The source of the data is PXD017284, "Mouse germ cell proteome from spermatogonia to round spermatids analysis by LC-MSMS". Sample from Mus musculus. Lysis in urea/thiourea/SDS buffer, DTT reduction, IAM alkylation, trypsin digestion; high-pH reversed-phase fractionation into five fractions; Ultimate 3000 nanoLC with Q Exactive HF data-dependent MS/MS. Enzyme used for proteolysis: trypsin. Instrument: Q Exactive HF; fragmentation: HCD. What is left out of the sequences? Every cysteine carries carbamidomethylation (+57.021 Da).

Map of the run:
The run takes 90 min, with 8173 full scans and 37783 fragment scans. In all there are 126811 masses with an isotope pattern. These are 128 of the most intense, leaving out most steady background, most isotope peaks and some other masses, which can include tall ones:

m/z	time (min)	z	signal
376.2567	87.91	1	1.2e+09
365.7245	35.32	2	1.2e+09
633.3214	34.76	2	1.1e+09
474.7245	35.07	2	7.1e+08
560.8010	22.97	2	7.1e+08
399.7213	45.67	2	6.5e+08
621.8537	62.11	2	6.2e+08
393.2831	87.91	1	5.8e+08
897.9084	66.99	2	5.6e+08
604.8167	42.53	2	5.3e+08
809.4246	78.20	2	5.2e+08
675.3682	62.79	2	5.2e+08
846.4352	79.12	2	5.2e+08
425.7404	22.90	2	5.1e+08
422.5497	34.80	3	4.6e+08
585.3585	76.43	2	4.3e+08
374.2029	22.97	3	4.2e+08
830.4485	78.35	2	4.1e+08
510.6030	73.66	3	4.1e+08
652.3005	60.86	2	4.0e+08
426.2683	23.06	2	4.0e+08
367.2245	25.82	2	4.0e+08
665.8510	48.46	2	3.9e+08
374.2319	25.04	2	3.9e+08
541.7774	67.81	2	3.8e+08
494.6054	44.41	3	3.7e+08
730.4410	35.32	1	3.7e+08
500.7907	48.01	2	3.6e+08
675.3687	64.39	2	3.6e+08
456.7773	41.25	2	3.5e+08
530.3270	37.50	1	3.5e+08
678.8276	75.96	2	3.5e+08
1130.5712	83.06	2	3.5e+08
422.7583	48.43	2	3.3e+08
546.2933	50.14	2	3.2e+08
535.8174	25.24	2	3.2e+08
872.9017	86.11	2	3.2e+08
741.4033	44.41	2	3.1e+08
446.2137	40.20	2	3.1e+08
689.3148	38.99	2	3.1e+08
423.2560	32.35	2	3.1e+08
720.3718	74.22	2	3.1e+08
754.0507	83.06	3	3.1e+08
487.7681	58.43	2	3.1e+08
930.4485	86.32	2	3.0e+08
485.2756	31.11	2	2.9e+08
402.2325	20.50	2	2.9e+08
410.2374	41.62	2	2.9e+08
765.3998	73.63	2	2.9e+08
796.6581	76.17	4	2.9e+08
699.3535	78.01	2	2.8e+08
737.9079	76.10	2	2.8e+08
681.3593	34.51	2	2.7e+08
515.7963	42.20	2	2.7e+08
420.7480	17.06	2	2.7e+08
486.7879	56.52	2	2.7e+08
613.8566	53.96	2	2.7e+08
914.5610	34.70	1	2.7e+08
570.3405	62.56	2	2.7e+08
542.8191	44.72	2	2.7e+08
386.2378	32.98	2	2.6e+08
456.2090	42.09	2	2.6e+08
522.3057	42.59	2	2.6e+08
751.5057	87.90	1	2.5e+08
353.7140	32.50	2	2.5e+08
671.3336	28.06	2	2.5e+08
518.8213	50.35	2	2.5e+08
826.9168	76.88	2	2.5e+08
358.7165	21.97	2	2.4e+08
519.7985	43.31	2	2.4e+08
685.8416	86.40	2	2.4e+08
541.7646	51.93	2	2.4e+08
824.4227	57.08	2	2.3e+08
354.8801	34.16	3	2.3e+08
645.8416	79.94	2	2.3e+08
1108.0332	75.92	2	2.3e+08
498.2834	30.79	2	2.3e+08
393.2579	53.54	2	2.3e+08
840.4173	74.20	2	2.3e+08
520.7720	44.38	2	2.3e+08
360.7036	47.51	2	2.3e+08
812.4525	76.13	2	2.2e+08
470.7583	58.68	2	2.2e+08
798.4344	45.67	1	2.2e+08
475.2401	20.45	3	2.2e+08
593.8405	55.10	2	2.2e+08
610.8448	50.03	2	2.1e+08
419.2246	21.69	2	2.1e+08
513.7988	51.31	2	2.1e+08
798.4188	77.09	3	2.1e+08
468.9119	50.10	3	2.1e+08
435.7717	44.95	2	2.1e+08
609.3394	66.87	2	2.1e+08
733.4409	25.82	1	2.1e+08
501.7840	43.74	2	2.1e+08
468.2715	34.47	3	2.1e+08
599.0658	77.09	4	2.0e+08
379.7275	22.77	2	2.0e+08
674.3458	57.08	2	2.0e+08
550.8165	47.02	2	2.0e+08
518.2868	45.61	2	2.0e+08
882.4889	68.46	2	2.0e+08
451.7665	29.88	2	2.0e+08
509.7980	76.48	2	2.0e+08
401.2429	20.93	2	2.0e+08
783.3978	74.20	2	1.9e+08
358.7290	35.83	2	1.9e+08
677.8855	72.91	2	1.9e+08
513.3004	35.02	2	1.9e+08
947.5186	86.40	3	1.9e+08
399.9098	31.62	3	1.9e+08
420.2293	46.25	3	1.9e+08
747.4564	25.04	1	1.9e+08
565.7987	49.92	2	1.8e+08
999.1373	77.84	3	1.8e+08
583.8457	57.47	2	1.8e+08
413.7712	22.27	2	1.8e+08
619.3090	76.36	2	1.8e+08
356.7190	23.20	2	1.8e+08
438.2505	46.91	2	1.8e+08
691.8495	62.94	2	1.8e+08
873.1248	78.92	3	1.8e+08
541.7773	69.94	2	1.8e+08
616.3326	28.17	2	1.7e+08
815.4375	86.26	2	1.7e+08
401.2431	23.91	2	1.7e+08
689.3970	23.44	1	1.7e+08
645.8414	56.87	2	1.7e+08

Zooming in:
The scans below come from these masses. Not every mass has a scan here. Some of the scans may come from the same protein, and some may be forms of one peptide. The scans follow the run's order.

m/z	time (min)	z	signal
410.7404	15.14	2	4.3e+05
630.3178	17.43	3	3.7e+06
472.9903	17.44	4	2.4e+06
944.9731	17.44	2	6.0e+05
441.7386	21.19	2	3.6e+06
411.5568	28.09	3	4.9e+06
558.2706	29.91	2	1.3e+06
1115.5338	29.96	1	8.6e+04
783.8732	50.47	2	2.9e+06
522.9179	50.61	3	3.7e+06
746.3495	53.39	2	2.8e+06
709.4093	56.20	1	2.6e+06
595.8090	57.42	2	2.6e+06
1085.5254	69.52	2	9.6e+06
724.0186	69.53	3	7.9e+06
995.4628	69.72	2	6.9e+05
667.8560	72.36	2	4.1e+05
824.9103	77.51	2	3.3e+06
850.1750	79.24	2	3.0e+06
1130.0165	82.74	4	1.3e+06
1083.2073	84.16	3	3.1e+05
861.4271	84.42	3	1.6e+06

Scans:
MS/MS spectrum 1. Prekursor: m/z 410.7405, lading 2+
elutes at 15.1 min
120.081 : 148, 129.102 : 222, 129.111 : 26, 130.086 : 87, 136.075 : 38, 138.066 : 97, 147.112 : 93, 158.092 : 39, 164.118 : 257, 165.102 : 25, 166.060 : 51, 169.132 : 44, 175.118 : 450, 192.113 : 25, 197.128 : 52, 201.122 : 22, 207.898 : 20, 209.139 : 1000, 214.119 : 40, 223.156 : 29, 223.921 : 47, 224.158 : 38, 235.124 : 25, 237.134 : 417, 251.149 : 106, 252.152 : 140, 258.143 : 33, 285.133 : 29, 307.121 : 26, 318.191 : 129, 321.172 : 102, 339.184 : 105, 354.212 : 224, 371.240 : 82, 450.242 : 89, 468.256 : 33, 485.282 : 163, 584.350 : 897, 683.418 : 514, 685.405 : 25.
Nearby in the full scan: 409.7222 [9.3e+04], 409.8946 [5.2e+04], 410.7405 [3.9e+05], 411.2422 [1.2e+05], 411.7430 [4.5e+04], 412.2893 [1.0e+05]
Likeliest peptide: HVVNPVR
Certainty: 0.99
Labelled peaks: {"y1": 175.118, "y3": 371.240, "y4": 485.282, "y5": 584.350, "y6": 683.418, "b2": 237.134, "b4": 450.242, "y1-17": 158.092, "y3-17": 354.212, "y4-17": 468.256, "b3-18": 318.191, "a2": 209.139, "int(PV-28)": 169.132, "int(PV)": 197.128, "int(VN)": 214.119}

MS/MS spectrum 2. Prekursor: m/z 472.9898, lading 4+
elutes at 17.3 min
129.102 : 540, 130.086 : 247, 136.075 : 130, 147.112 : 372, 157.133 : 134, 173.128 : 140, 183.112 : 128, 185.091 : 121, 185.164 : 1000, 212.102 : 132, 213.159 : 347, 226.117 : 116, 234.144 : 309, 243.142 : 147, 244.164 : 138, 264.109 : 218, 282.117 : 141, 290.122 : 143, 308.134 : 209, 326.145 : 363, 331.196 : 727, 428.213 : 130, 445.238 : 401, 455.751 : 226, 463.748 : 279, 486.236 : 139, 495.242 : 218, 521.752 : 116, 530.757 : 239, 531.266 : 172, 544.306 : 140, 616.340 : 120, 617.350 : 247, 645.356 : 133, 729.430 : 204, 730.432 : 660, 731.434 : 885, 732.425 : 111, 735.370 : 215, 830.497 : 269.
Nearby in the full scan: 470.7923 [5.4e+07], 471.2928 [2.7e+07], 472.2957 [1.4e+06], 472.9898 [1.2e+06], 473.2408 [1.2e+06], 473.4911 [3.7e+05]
Likeliest peptide: STHPVTAHGTAPSTVNPSK
Certainty: 0.99
Labelled peaks: {"y1": 147.112, "y2": 234.144, "y3": 331.196, "y4": 445.238, "y5": 544.306, "y6": 645.356, "b3": 326.145, "b4^2+": 212.102, "b10^2+": 495.242, "b11^2+": 530.757, "y1-18": 129.102, "y1-17": 130.086, "y4-17": 428.213, "b3-18": 308.134, "b10-18^2+": 486.236, "b11-18^2+": 521.752}

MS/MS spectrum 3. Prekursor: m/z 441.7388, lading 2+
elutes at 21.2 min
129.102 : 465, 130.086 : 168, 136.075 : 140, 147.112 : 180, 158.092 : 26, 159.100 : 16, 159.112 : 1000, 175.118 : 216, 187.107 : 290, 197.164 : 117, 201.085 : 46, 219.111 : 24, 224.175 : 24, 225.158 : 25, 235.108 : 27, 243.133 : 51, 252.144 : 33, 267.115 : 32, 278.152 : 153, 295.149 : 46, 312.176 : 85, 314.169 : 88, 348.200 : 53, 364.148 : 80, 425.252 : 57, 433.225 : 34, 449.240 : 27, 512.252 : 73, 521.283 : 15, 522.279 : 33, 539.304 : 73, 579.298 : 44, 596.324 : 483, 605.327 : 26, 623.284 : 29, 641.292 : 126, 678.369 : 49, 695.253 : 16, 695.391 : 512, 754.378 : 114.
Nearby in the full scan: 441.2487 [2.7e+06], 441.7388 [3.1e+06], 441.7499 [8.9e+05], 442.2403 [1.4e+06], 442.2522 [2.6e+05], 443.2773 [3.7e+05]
Likeliest peptide: KIEAYMK
Certainty: 0.99
Labelled peaks: {"y1": 147.112, "y2": 278.152, "y4": 512.252, "y5": 641.292, "y6": 754.378, "b5": 605.327, "y1-18": 129.102, "y1-17": 130.086, "y5-18": 623.284, "b2-18": 224.175, "b2-17": 225.158, "precursor-17^2+": 433.225, "int(IEA)": 314.169, "int(EAY)": 364.148, "imm Y": 136.075}

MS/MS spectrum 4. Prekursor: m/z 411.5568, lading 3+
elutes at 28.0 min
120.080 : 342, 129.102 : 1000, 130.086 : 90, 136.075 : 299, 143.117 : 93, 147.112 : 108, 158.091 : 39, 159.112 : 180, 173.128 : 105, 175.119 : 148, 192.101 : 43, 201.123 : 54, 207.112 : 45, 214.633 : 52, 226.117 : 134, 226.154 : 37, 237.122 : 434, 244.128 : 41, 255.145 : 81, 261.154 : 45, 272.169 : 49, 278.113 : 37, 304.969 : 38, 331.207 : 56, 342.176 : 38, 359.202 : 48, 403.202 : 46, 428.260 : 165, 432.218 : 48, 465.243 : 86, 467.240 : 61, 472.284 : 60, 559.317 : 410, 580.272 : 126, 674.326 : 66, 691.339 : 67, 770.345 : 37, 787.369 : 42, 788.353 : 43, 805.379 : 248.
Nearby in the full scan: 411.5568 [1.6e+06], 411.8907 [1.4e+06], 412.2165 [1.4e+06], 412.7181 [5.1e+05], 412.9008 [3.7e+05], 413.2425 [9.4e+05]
Likeliest peptide: ISVKPQN[Deamidated]GFNK
Certainty: 0.99
Labelled peaks: {"y1": 147.112, "y2": 261.154, "y4": 465.243, "y5": 580.272, "y7": 805.379, "y8^2+": 467.240, "b2": 201.123, "y1-18": 129.102, "y1-17": 130.086, "y2-17": 244.128, "y7-17": 788.353, "a2": 173.128, "imm F": 120.080}

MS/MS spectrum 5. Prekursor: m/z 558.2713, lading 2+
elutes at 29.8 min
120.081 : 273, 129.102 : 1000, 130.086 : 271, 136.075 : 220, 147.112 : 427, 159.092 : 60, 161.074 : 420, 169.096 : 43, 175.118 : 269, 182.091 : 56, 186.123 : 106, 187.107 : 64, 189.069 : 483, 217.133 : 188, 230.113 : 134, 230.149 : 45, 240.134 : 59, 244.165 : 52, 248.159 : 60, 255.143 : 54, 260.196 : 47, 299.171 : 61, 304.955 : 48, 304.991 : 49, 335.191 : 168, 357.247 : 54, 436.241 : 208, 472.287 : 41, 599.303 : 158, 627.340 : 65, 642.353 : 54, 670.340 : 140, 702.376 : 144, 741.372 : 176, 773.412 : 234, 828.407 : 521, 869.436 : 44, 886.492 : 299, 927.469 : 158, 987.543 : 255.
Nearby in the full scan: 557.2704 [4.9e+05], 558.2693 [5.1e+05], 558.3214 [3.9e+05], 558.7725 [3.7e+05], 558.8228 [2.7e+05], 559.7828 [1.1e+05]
Likeliest peptide: GMVSAAYTSTK
Certainty: 0.99
Labelled peaks: {"y1": 147.112, "y2": 248.159, "y3": 335.191, "y4": 436.241, "y5": 599.303, "y6": 670.340, "y7": 741.372, "y8": 828.407, "y9": 927.469, "b2": 189.069, "y1-18": 129.102, "y1-17": 130.086, "y2-18": 230.149, "a2": 161.074, "int(VS-18)": 169.096, "int(VS)": 187.107, "int(SAA)": 230.113, "imm Y": 136.075}

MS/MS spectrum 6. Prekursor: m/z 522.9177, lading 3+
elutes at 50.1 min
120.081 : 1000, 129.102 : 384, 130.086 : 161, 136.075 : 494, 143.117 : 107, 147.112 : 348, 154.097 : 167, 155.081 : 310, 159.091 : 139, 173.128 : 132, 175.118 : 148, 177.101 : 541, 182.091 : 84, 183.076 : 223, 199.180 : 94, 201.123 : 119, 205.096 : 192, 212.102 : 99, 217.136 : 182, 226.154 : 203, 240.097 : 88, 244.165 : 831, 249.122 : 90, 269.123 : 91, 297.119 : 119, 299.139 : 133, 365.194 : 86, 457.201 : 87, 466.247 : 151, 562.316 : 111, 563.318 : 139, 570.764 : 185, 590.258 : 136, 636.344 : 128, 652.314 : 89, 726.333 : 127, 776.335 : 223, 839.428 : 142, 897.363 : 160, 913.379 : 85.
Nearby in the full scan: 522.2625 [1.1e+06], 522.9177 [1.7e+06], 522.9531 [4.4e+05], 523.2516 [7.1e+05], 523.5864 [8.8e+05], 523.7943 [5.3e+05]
Likeliest peptide: QAGGLGGLHWCGEPK
Certainty: 0.90
Labelled peaks: {"y1": 147.112, "y2": 244.165, "y5": 590.258, "y6": 776.335, "y7^2+": 457.201, "y10^2+": 570.764, "y1-18": 129.102, "y1-17": 130.086, "y2-18": 226.154, "b2-18": 182.091, "b2-17": 183.076, "b3-17": 240.097, "b4-17": 297.119, "b8-18": 636.344, "int(GGLH)": 365.194, "imm W": 159.091}

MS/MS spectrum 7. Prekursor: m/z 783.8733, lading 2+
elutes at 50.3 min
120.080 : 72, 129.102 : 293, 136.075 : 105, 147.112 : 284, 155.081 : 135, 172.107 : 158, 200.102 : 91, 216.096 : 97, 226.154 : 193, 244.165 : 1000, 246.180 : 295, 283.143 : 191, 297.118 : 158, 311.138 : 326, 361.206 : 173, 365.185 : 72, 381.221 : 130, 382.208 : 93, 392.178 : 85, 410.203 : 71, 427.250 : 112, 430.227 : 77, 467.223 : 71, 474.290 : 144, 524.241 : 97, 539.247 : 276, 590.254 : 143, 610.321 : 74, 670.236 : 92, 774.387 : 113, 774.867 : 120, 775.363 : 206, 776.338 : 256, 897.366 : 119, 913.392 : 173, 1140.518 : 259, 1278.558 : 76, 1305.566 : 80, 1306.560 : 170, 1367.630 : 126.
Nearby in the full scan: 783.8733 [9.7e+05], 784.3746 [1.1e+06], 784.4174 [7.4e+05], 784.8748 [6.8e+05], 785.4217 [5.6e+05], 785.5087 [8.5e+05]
The same neutral mass as scan 6, at another charge and at about the same time. The peaks in common include scan 6's y1, y2, y5 and y6.
Likeliest peptide: QAGGLGGLHWCGEPK
Certainty: 0.99
Labelled peaks: {"y1": 147.112, "y2": 244.165, "y4": 430.227, "y5": 590.254, "y6": 776.338, "y7": 913.392, "y10": 1140.518, "b2": 200.102, "y1-18": 129.102, "y2-18": 226.154, "b4-17": 297.118, "b5-17": 410.203, "b6-17": 467.223, "b7-17": 524.241, "b9-17": 774.387, "b13-18": 1305.566, "b13-17": 1306.560, "a2": 172.107, "precursor-18^2+": 774.867, "precursor-17^2+": 775.363}

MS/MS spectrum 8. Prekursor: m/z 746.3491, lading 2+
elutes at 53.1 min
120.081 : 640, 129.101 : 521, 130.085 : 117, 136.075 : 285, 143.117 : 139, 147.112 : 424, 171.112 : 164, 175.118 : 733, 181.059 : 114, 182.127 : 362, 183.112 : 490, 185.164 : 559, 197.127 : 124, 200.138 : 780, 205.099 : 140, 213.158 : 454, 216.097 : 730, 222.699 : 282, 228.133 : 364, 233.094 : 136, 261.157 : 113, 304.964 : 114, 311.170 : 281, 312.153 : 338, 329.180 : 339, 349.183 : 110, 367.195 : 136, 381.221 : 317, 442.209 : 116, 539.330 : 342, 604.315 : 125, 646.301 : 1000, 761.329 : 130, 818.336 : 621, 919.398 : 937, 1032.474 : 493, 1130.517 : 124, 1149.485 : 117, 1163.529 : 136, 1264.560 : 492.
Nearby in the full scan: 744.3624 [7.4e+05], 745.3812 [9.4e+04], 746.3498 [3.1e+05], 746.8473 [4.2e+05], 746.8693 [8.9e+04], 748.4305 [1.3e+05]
Likeliest peptide: QVTMLTGN[Deamidated]GGGWNR
Certainty: 0.99
Labelled peaks: {"y1": 175.118, "y6": 646.301, "y7": 761.329, "y9": 919.398, "y10": 1032.474, "y11": 1163.529, "y12": 1264.560, "b2": 228.133, "b3": 329.180, "b3-18": 311.170, "b3-17": 312.153, "b4-18": 442.209, "a2": 200.138, "int(TM-28)": 205.099, "int(TM)": 233.094}

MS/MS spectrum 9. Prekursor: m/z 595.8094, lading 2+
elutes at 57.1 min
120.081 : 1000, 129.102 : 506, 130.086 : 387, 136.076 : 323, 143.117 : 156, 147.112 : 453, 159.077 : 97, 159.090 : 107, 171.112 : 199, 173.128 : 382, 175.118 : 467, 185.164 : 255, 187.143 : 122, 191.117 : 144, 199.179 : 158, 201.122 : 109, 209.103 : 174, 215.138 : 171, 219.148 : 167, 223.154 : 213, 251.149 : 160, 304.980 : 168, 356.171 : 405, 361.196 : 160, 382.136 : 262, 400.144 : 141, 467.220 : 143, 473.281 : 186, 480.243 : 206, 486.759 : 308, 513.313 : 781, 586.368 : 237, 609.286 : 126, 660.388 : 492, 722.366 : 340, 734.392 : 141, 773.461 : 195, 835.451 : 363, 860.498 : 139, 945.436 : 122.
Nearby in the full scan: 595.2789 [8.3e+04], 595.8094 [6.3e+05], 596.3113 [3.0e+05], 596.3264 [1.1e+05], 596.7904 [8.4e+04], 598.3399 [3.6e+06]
Likeliest peptide: FAHLLEFGEK
Certainty: 0.99
Labelled peaks: {"y1": 147.112, "y4": 480.243, "y5": 609.286, "y6": 722.366, "y7": 835.451, "y8^2+": 486.759, "b3": 356.171, "y1-18": 129.102, "y1-17": 130.086, "a2": 191.117, "imm F": 120.081}

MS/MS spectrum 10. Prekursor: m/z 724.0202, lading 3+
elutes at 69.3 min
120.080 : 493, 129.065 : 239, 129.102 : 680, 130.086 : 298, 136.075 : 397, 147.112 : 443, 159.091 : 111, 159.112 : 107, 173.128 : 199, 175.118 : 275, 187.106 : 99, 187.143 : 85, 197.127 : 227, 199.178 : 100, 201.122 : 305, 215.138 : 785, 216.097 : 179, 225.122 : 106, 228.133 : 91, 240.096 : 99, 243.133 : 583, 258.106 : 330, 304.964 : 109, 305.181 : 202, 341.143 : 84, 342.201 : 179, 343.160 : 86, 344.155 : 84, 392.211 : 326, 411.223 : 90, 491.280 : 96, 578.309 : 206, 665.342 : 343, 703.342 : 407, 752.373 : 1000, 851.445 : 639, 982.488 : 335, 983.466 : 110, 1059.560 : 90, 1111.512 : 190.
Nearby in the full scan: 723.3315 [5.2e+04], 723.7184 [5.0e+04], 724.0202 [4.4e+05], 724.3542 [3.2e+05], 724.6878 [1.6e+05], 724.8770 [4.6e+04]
Likeliest peptide: ELVSSTVSGAQEMVSSSVSSAK
Certainty: 0.99
Labelled peaks: {"y1": 147.112, "y3": 305.181, "y4": 392.211, "y5": 491.280, "y6": 578.309, "y7": 665.342, "y8": 752.373, "y9": 851.445, "y10": 982.488, "y11": 1111.512, "b2": 243.133, "b3": 342.201, "y1-18": 129.102, "y1-17": 130.086, "y2-17": 201.122, "b2-18": 225.122, "b4-18": 411.223, "a2": 215.138, "int(GA)": 129.065, "int(VS-28)": 159.112, "int(VS)": 187.106, "int(SGA)": 216.097, "int(QE-18)": 240.096, "int(QE)": 258.106, "int(SGAQ)": 344.155}

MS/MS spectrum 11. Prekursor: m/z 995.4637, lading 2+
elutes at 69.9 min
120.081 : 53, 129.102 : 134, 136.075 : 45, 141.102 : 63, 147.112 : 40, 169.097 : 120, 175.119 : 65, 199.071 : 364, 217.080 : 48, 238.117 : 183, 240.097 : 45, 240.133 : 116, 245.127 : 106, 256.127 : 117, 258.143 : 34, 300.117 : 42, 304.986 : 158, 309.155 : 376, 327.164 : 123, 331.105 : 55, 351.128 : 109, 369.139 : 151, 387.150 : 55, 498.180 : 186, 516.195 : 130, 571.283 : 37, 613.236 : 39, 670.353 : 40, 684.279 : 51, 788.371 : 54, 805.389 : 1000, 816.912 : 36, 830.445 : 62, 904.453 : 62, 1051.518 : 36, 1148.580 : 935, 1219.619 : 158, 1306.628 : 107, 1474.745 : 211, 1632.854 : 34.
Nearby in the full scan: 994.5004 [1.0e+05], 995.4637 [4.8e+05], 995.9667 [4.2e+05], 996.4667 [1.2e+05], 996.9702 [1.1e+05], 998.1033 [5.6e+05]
Likeliest peptide: [Gln->pyro-Glu]-QSTSEPASAPFVPFSGGGQR
Certainty: 0.99
Labelled peaks: {"y1": 175.119, "y8": 805.389, "y9": 904.453, "y10": 1051.518, "y11": 1148.580, "y12": 1219.619, "y13": 1306.628, "y15": 1474.745, "b2": 199.071, "b3": 300.117, "b4": 387.150, "b5": 516.195, "b6": 613.236, "b7": 684.279, "y8-17": 788.371, "b4-18": 369.139, "b5-18": 498.180, "int(PA-28)": 141.102, "int(PA)": 169.097, "int(SE)": 217.080, "int(PAS-18)": 238.117, "int(PF)": 245.127, "int(PAS)": 256.127, "int(PASA)": 327.164, "int(PASAPF)": 571.283, "imm F": 120.081}

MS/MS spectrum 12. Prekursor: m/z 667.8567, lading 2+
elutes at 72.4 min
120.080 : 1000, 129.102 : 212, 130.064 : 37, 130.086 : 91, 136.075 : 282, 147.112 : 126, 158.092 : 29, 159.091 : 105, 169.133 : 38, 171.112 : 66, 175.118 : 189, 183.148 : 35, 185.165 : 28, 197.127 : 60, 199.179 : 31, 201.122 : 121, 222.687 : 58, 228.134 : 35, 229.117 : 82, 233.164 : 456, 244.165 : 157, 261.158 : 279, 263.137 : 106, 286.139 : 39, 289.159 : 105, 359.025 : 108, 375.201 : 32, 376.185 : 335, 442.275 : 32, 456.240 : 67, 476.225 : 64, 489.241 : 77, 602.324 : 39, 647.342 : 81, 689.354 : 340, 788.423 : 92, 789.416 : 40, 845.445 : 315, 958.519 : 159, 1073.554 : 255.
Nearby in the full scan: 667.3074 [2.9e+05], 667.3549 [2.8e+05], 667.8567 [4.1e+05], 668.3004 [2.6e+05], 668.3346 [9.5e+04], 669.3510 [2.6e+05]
Likeliest peptide: FLDLGVSIAENR at M+1
Certainty: 0.99
Labelled peaks: {"y1": 175.118, "y2": 289.159, "y4": 489.241, "y5": 602.324, "y6": 689.354, "y7": 788.423, "y8": 845.445, "y9": 958.519, "y10": 1073.554, "b2": 261.158, "b3": 376.185, "y1-17": 158.092, "a2": 233.164, "int(LG)": 171.112, "int(SI)": 201.122, "int(LD)": 229.117, "int(DLG)": 286.139, "imm F": 120.080}

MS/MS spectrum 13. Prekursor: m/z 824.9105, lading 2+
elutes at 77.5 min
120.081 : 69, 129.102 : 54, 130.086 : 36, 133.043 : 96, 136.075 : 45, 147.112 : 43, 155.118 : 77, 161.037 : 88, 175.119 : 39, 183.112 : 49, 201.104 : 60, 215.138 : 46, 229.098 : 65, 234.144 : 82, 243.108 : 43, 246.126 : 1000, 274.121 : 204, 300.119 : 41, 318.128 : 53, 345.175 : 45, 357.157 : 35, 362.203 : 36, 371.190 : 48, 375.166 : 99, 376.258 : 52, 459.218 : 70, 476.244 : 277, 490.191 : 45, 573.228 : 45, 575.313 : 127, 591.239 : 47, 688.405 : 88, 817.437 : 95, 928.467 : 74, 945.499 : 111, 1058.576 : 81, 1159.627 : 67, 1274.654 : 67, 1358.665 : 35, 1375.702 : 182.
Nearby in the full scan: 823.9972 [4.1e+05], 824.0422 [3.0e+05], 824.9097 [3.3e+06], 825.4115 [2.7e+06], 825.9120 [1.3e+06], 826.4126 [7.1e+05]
Likeliest peptide: CITDTLQELVNQSK
Certainty: 0.99
Labelled peaks: {"y1": 147.112, "y2": 234.144, "y3": 362.203, "y4": 476.244, "y5": 575.313, "y7": 817.437, "y8": 945.499, "y9": 1058.576, "y10": 1159.627, "y11": 1274.654, "y12": 1375.702, "b2": 274.121, "b3": 375.166, "b4": 490.191, "b5": 591.239, "y1-18": 129.102, "y1-17": 130.086, "y3-17": 345.175, "y4-17": 459.218, "y8-17": 928.467, "y12-17": 1358.665, "b3-18": 357.157, "b5-18": 573.228, "a1": 133.043, "a2": 246.126, "int(IT)": 215.138, "int(NQ)": 243.108, "int(TDT-18)": 300.119, "int(TDT)": 318.128, "int(LQE)": 371.190}

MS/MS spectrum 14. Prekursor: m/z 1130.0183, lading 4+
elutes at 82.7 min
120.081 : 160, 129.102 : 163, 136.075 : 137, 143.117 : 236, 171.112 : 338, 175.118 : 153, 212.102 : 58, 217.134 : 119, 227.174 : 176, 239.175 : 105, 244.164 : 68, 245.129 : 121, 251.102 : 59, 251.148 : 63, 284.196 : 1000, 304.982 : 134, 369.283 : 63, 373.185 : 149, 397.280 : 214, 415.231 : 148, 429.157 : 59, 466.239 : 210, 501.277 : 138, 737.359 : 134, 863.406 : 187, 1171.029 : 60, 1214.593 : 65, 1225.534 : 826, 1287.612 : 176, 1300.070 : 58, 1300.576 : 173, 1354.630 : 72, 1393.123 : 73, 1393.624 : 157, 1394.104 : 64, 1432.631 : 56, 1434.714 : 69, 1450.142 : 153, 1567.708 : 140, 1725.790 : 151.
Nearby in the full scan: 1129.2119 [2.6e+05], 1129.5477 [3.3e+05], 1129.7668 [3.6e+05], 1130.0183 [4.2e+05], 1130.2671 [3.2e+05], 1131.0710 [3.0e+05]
Likeliest peptide: GILLMTASENEDNDILWCVNHDTFPFQKPMMETQMTTR at M+3
Certainty: 0.50
Competing matches: GILLMTASENEDNDILWCVN[Deamidated]HDTFPFQKPMMETQMTTR at M+2, 0.05
The extra dalton could be deamidation or an isotope peak.
Labelled peaks, assuming the first: {"y1": 175.118, "y6": 737.359, "y10": 1225.534, "y14^2+": 863.406, "y21^2+": 1300.070, "y22^2+": 1393.123, "b2": 171.112, "b3": 284.196, "b4": 397.280, "a2": 143.117, "a4": 369.283, "int(LM-28)": 217.134, "int(IL)": 227.174, "int(LM)": 245.129, "int(PFQ)": 373.185, "int(PFQK)": 501.277, "imm F": 120.081, "y21^2+ M+1": 1300.576, "y22^2+ M+1": 1393.624}

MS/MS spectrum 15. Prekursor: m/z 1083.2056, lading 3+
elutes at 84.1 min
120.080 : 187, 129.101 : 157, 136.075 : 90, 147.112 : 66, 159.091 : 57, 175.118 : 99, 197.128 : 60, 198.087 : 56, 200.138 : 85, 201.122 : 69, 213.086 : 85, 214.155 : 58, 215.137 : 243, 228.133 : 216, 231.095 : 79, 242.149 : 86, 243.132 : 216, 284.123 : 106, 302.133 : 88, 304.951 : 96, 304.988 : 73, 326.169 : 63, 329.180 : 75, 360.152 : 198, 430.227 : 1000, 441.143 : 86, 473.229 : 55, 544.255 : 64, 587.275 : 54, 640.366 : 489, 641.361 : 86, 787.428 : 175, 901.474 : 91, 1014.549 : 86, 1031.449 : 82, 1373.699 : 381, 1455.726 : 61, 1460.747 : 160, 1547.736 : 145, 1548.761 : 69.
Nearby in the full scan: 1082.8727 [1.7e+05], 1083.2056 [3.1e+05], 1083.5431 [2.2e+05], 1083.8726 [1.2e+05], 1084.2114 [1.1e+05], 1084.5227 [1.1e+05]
Likeliest peptide: LETEASSGQQLNTLNLSSPFDLNFPLPGEK at M+1
Certainty: 0.90
Labelled peaks: {"y1": 147.112, "y4": 430.227, "y6": 640.366, "y7": 787.428, "y8": 901.474, "y9": 1014.549, "y12": 1373.699, "y13": 1460.747, "y14": 1547.736, "b2": 243.132, "b4": 473.229, "b5": 544.255, "b10": 1031.449, "y1-18": 129.101, "b3-18": 326.169, "a2": 215.137, "int(LN-28)": 200.138, "int(LS)": 201.122, "int(ET-18)": 213.086, "int(QL-28)": 214.155, "int(LN)": 228.133, "int(ET)": 231.095, "int(QL)": 242.149, "int(PGE)": 284.123, "int(TEA)": 302.133, "int(LNT)": 329.180, "int(PFD)": 360.152, "int(PFDLN)": 587.275, "imm F": 120.080}

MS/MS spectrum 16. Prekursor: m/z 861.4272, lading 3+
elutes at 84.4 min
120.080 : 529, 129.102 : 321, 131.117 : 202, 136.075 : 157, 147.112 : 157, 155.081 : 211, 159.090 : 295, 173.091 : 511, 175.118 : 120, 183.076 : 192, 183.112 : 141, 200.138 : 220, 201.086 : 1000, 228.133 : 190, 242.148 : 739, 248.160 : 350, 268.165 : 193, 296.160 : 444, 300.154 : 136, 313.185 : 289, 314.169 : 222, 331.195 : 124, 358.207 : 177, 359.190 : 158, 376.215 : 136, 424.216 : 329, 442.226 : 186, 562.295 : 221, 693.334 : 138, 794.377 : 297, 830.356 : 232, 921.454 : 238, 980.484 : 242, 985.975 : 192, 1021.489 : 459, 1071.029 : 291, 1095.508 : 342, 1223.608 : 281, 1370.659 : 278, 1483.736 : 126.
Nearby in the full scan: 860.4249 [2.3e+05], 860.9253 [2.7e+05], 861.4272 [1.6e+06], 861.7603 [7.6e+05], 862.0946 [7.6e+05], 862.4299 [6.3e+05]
Likeliest peptide: EALQVAEAGTELFKDSVTMWQTK
Certainty: 0.99
Labelled peaks: {"y1": 147.112, "y2": 248.160, "y3": 376.215, "y4": 562.295, "y5": 693.334, "y6": 794.377, "y8": 980.484, "y9": 1095.508, "y10": 1223.608, "y11": 1370.659, "y12": 1483.736, "y16^2+": 921.454, "y17^2+": 985.975, "y18^2+": 1021.489, "y19^2+": 1071.029, "b2": 201.086, "b3": 314.169, "b4": 442.226, "y1-18": 129.102, "y3-18": 358.207, "y3-17": 359.190, "b2-18": 183.076, "b3-18": 296.160, "b4-18": 424.216, "a2": 173.091, "int(QV-28)": 200.138, "int(QV)": 228.133, "int(LQ)": 242.148, "int(VAE)": 300.154, "int(ALQ)": 313.185, "imm F": 120.080, "imm W": 159.090}

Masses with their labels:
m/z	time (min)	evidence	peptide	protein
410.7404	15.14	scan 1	HVVNPVR	Ctso
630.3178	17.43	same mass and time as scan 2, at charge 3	STHPVTAHGTAPSTVNPSK	Nol8
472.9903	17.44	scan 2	STHPVTAHGTAPSTVNPSK	Nol8
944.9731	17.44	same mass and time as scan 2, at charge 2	STHPVTAHGTAPSTVNPSK	Nol8
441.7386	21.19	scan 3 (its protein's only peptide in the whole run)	KIEAYMK	Itpk1 (rests on one peptide)
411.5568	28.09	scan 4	ISVKPQN[Deamidated]GFNK	Smarcad1
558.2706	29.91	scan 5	GMVSAAYTSTK	Plin3
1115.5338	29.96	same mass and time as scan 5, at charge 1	GMVSAAYTSTK	Plin3
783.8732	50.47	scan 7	QAGGLGGLHWCGEPK	Mcmbp
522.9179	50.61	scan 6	QAGGLGGLHWCGEPK	Mcmbp
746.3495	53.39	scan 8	QVTMLTGN[Deamidated]GGGWNR	Smarcad1
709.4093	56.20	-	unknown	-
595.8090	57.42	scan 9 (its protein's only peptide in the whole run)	FAHLLEFGEK	Brf1 (rests on one peptide)
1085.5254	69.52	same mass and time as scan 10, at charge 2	ELVSSTVSGAQEMVSSSVSSAK	Plin3
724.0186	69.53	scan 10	ELVSSTVSGAQEMVSSSVSSAK	Plin3
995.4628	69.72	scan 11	[Gln->pyro-Glu]-QSTSEPASAPFVPFSGGGQR	Aspscr1
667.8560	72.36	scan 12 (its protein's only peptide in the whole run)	FLDLGVSIAENR at M+1	Rbck1 (rests on one peptide)
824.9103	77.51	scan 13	CITDTLQELVNQSK	Nup155
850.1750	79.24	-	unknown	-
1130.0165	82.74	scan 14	GILLMTASENEDNDILWCVNHDTFPFQKPMMETQMTTR at M+3 (uncertain)	Nup155, if the peptide is right
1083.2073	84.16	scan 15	LETEASSGQQLNTLNLSSPFDLNFPLPGEK at M+1	Mcmbp
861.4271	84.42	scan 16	EALQVAEAGTELFKDSVTMWQTK	Utp6

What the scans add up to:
- Scans 4 and 8: 2 peptides of SWI/SNF-related matrix-associated actin-dependent regulator of chromatin subfamily A containing DEAD/H box 1 (Smarcad1, Q04692). These scans cover residues 327-337 and 467-480 of its 1021 residues.
- Scans 5 and 10: 2 peptides of Perilipin-3 (Plin3, Q9DBG5). These scans cover residues 40-50 and 123-144 of its 437 residues.
- Scans 6, 7 and 15: 2 peptides of Mini-chromosome maintenance complex-binding protein (Mcmbp, Q8R3C0). These scans cover residues 190-204 and 206-235 of its 642 residues.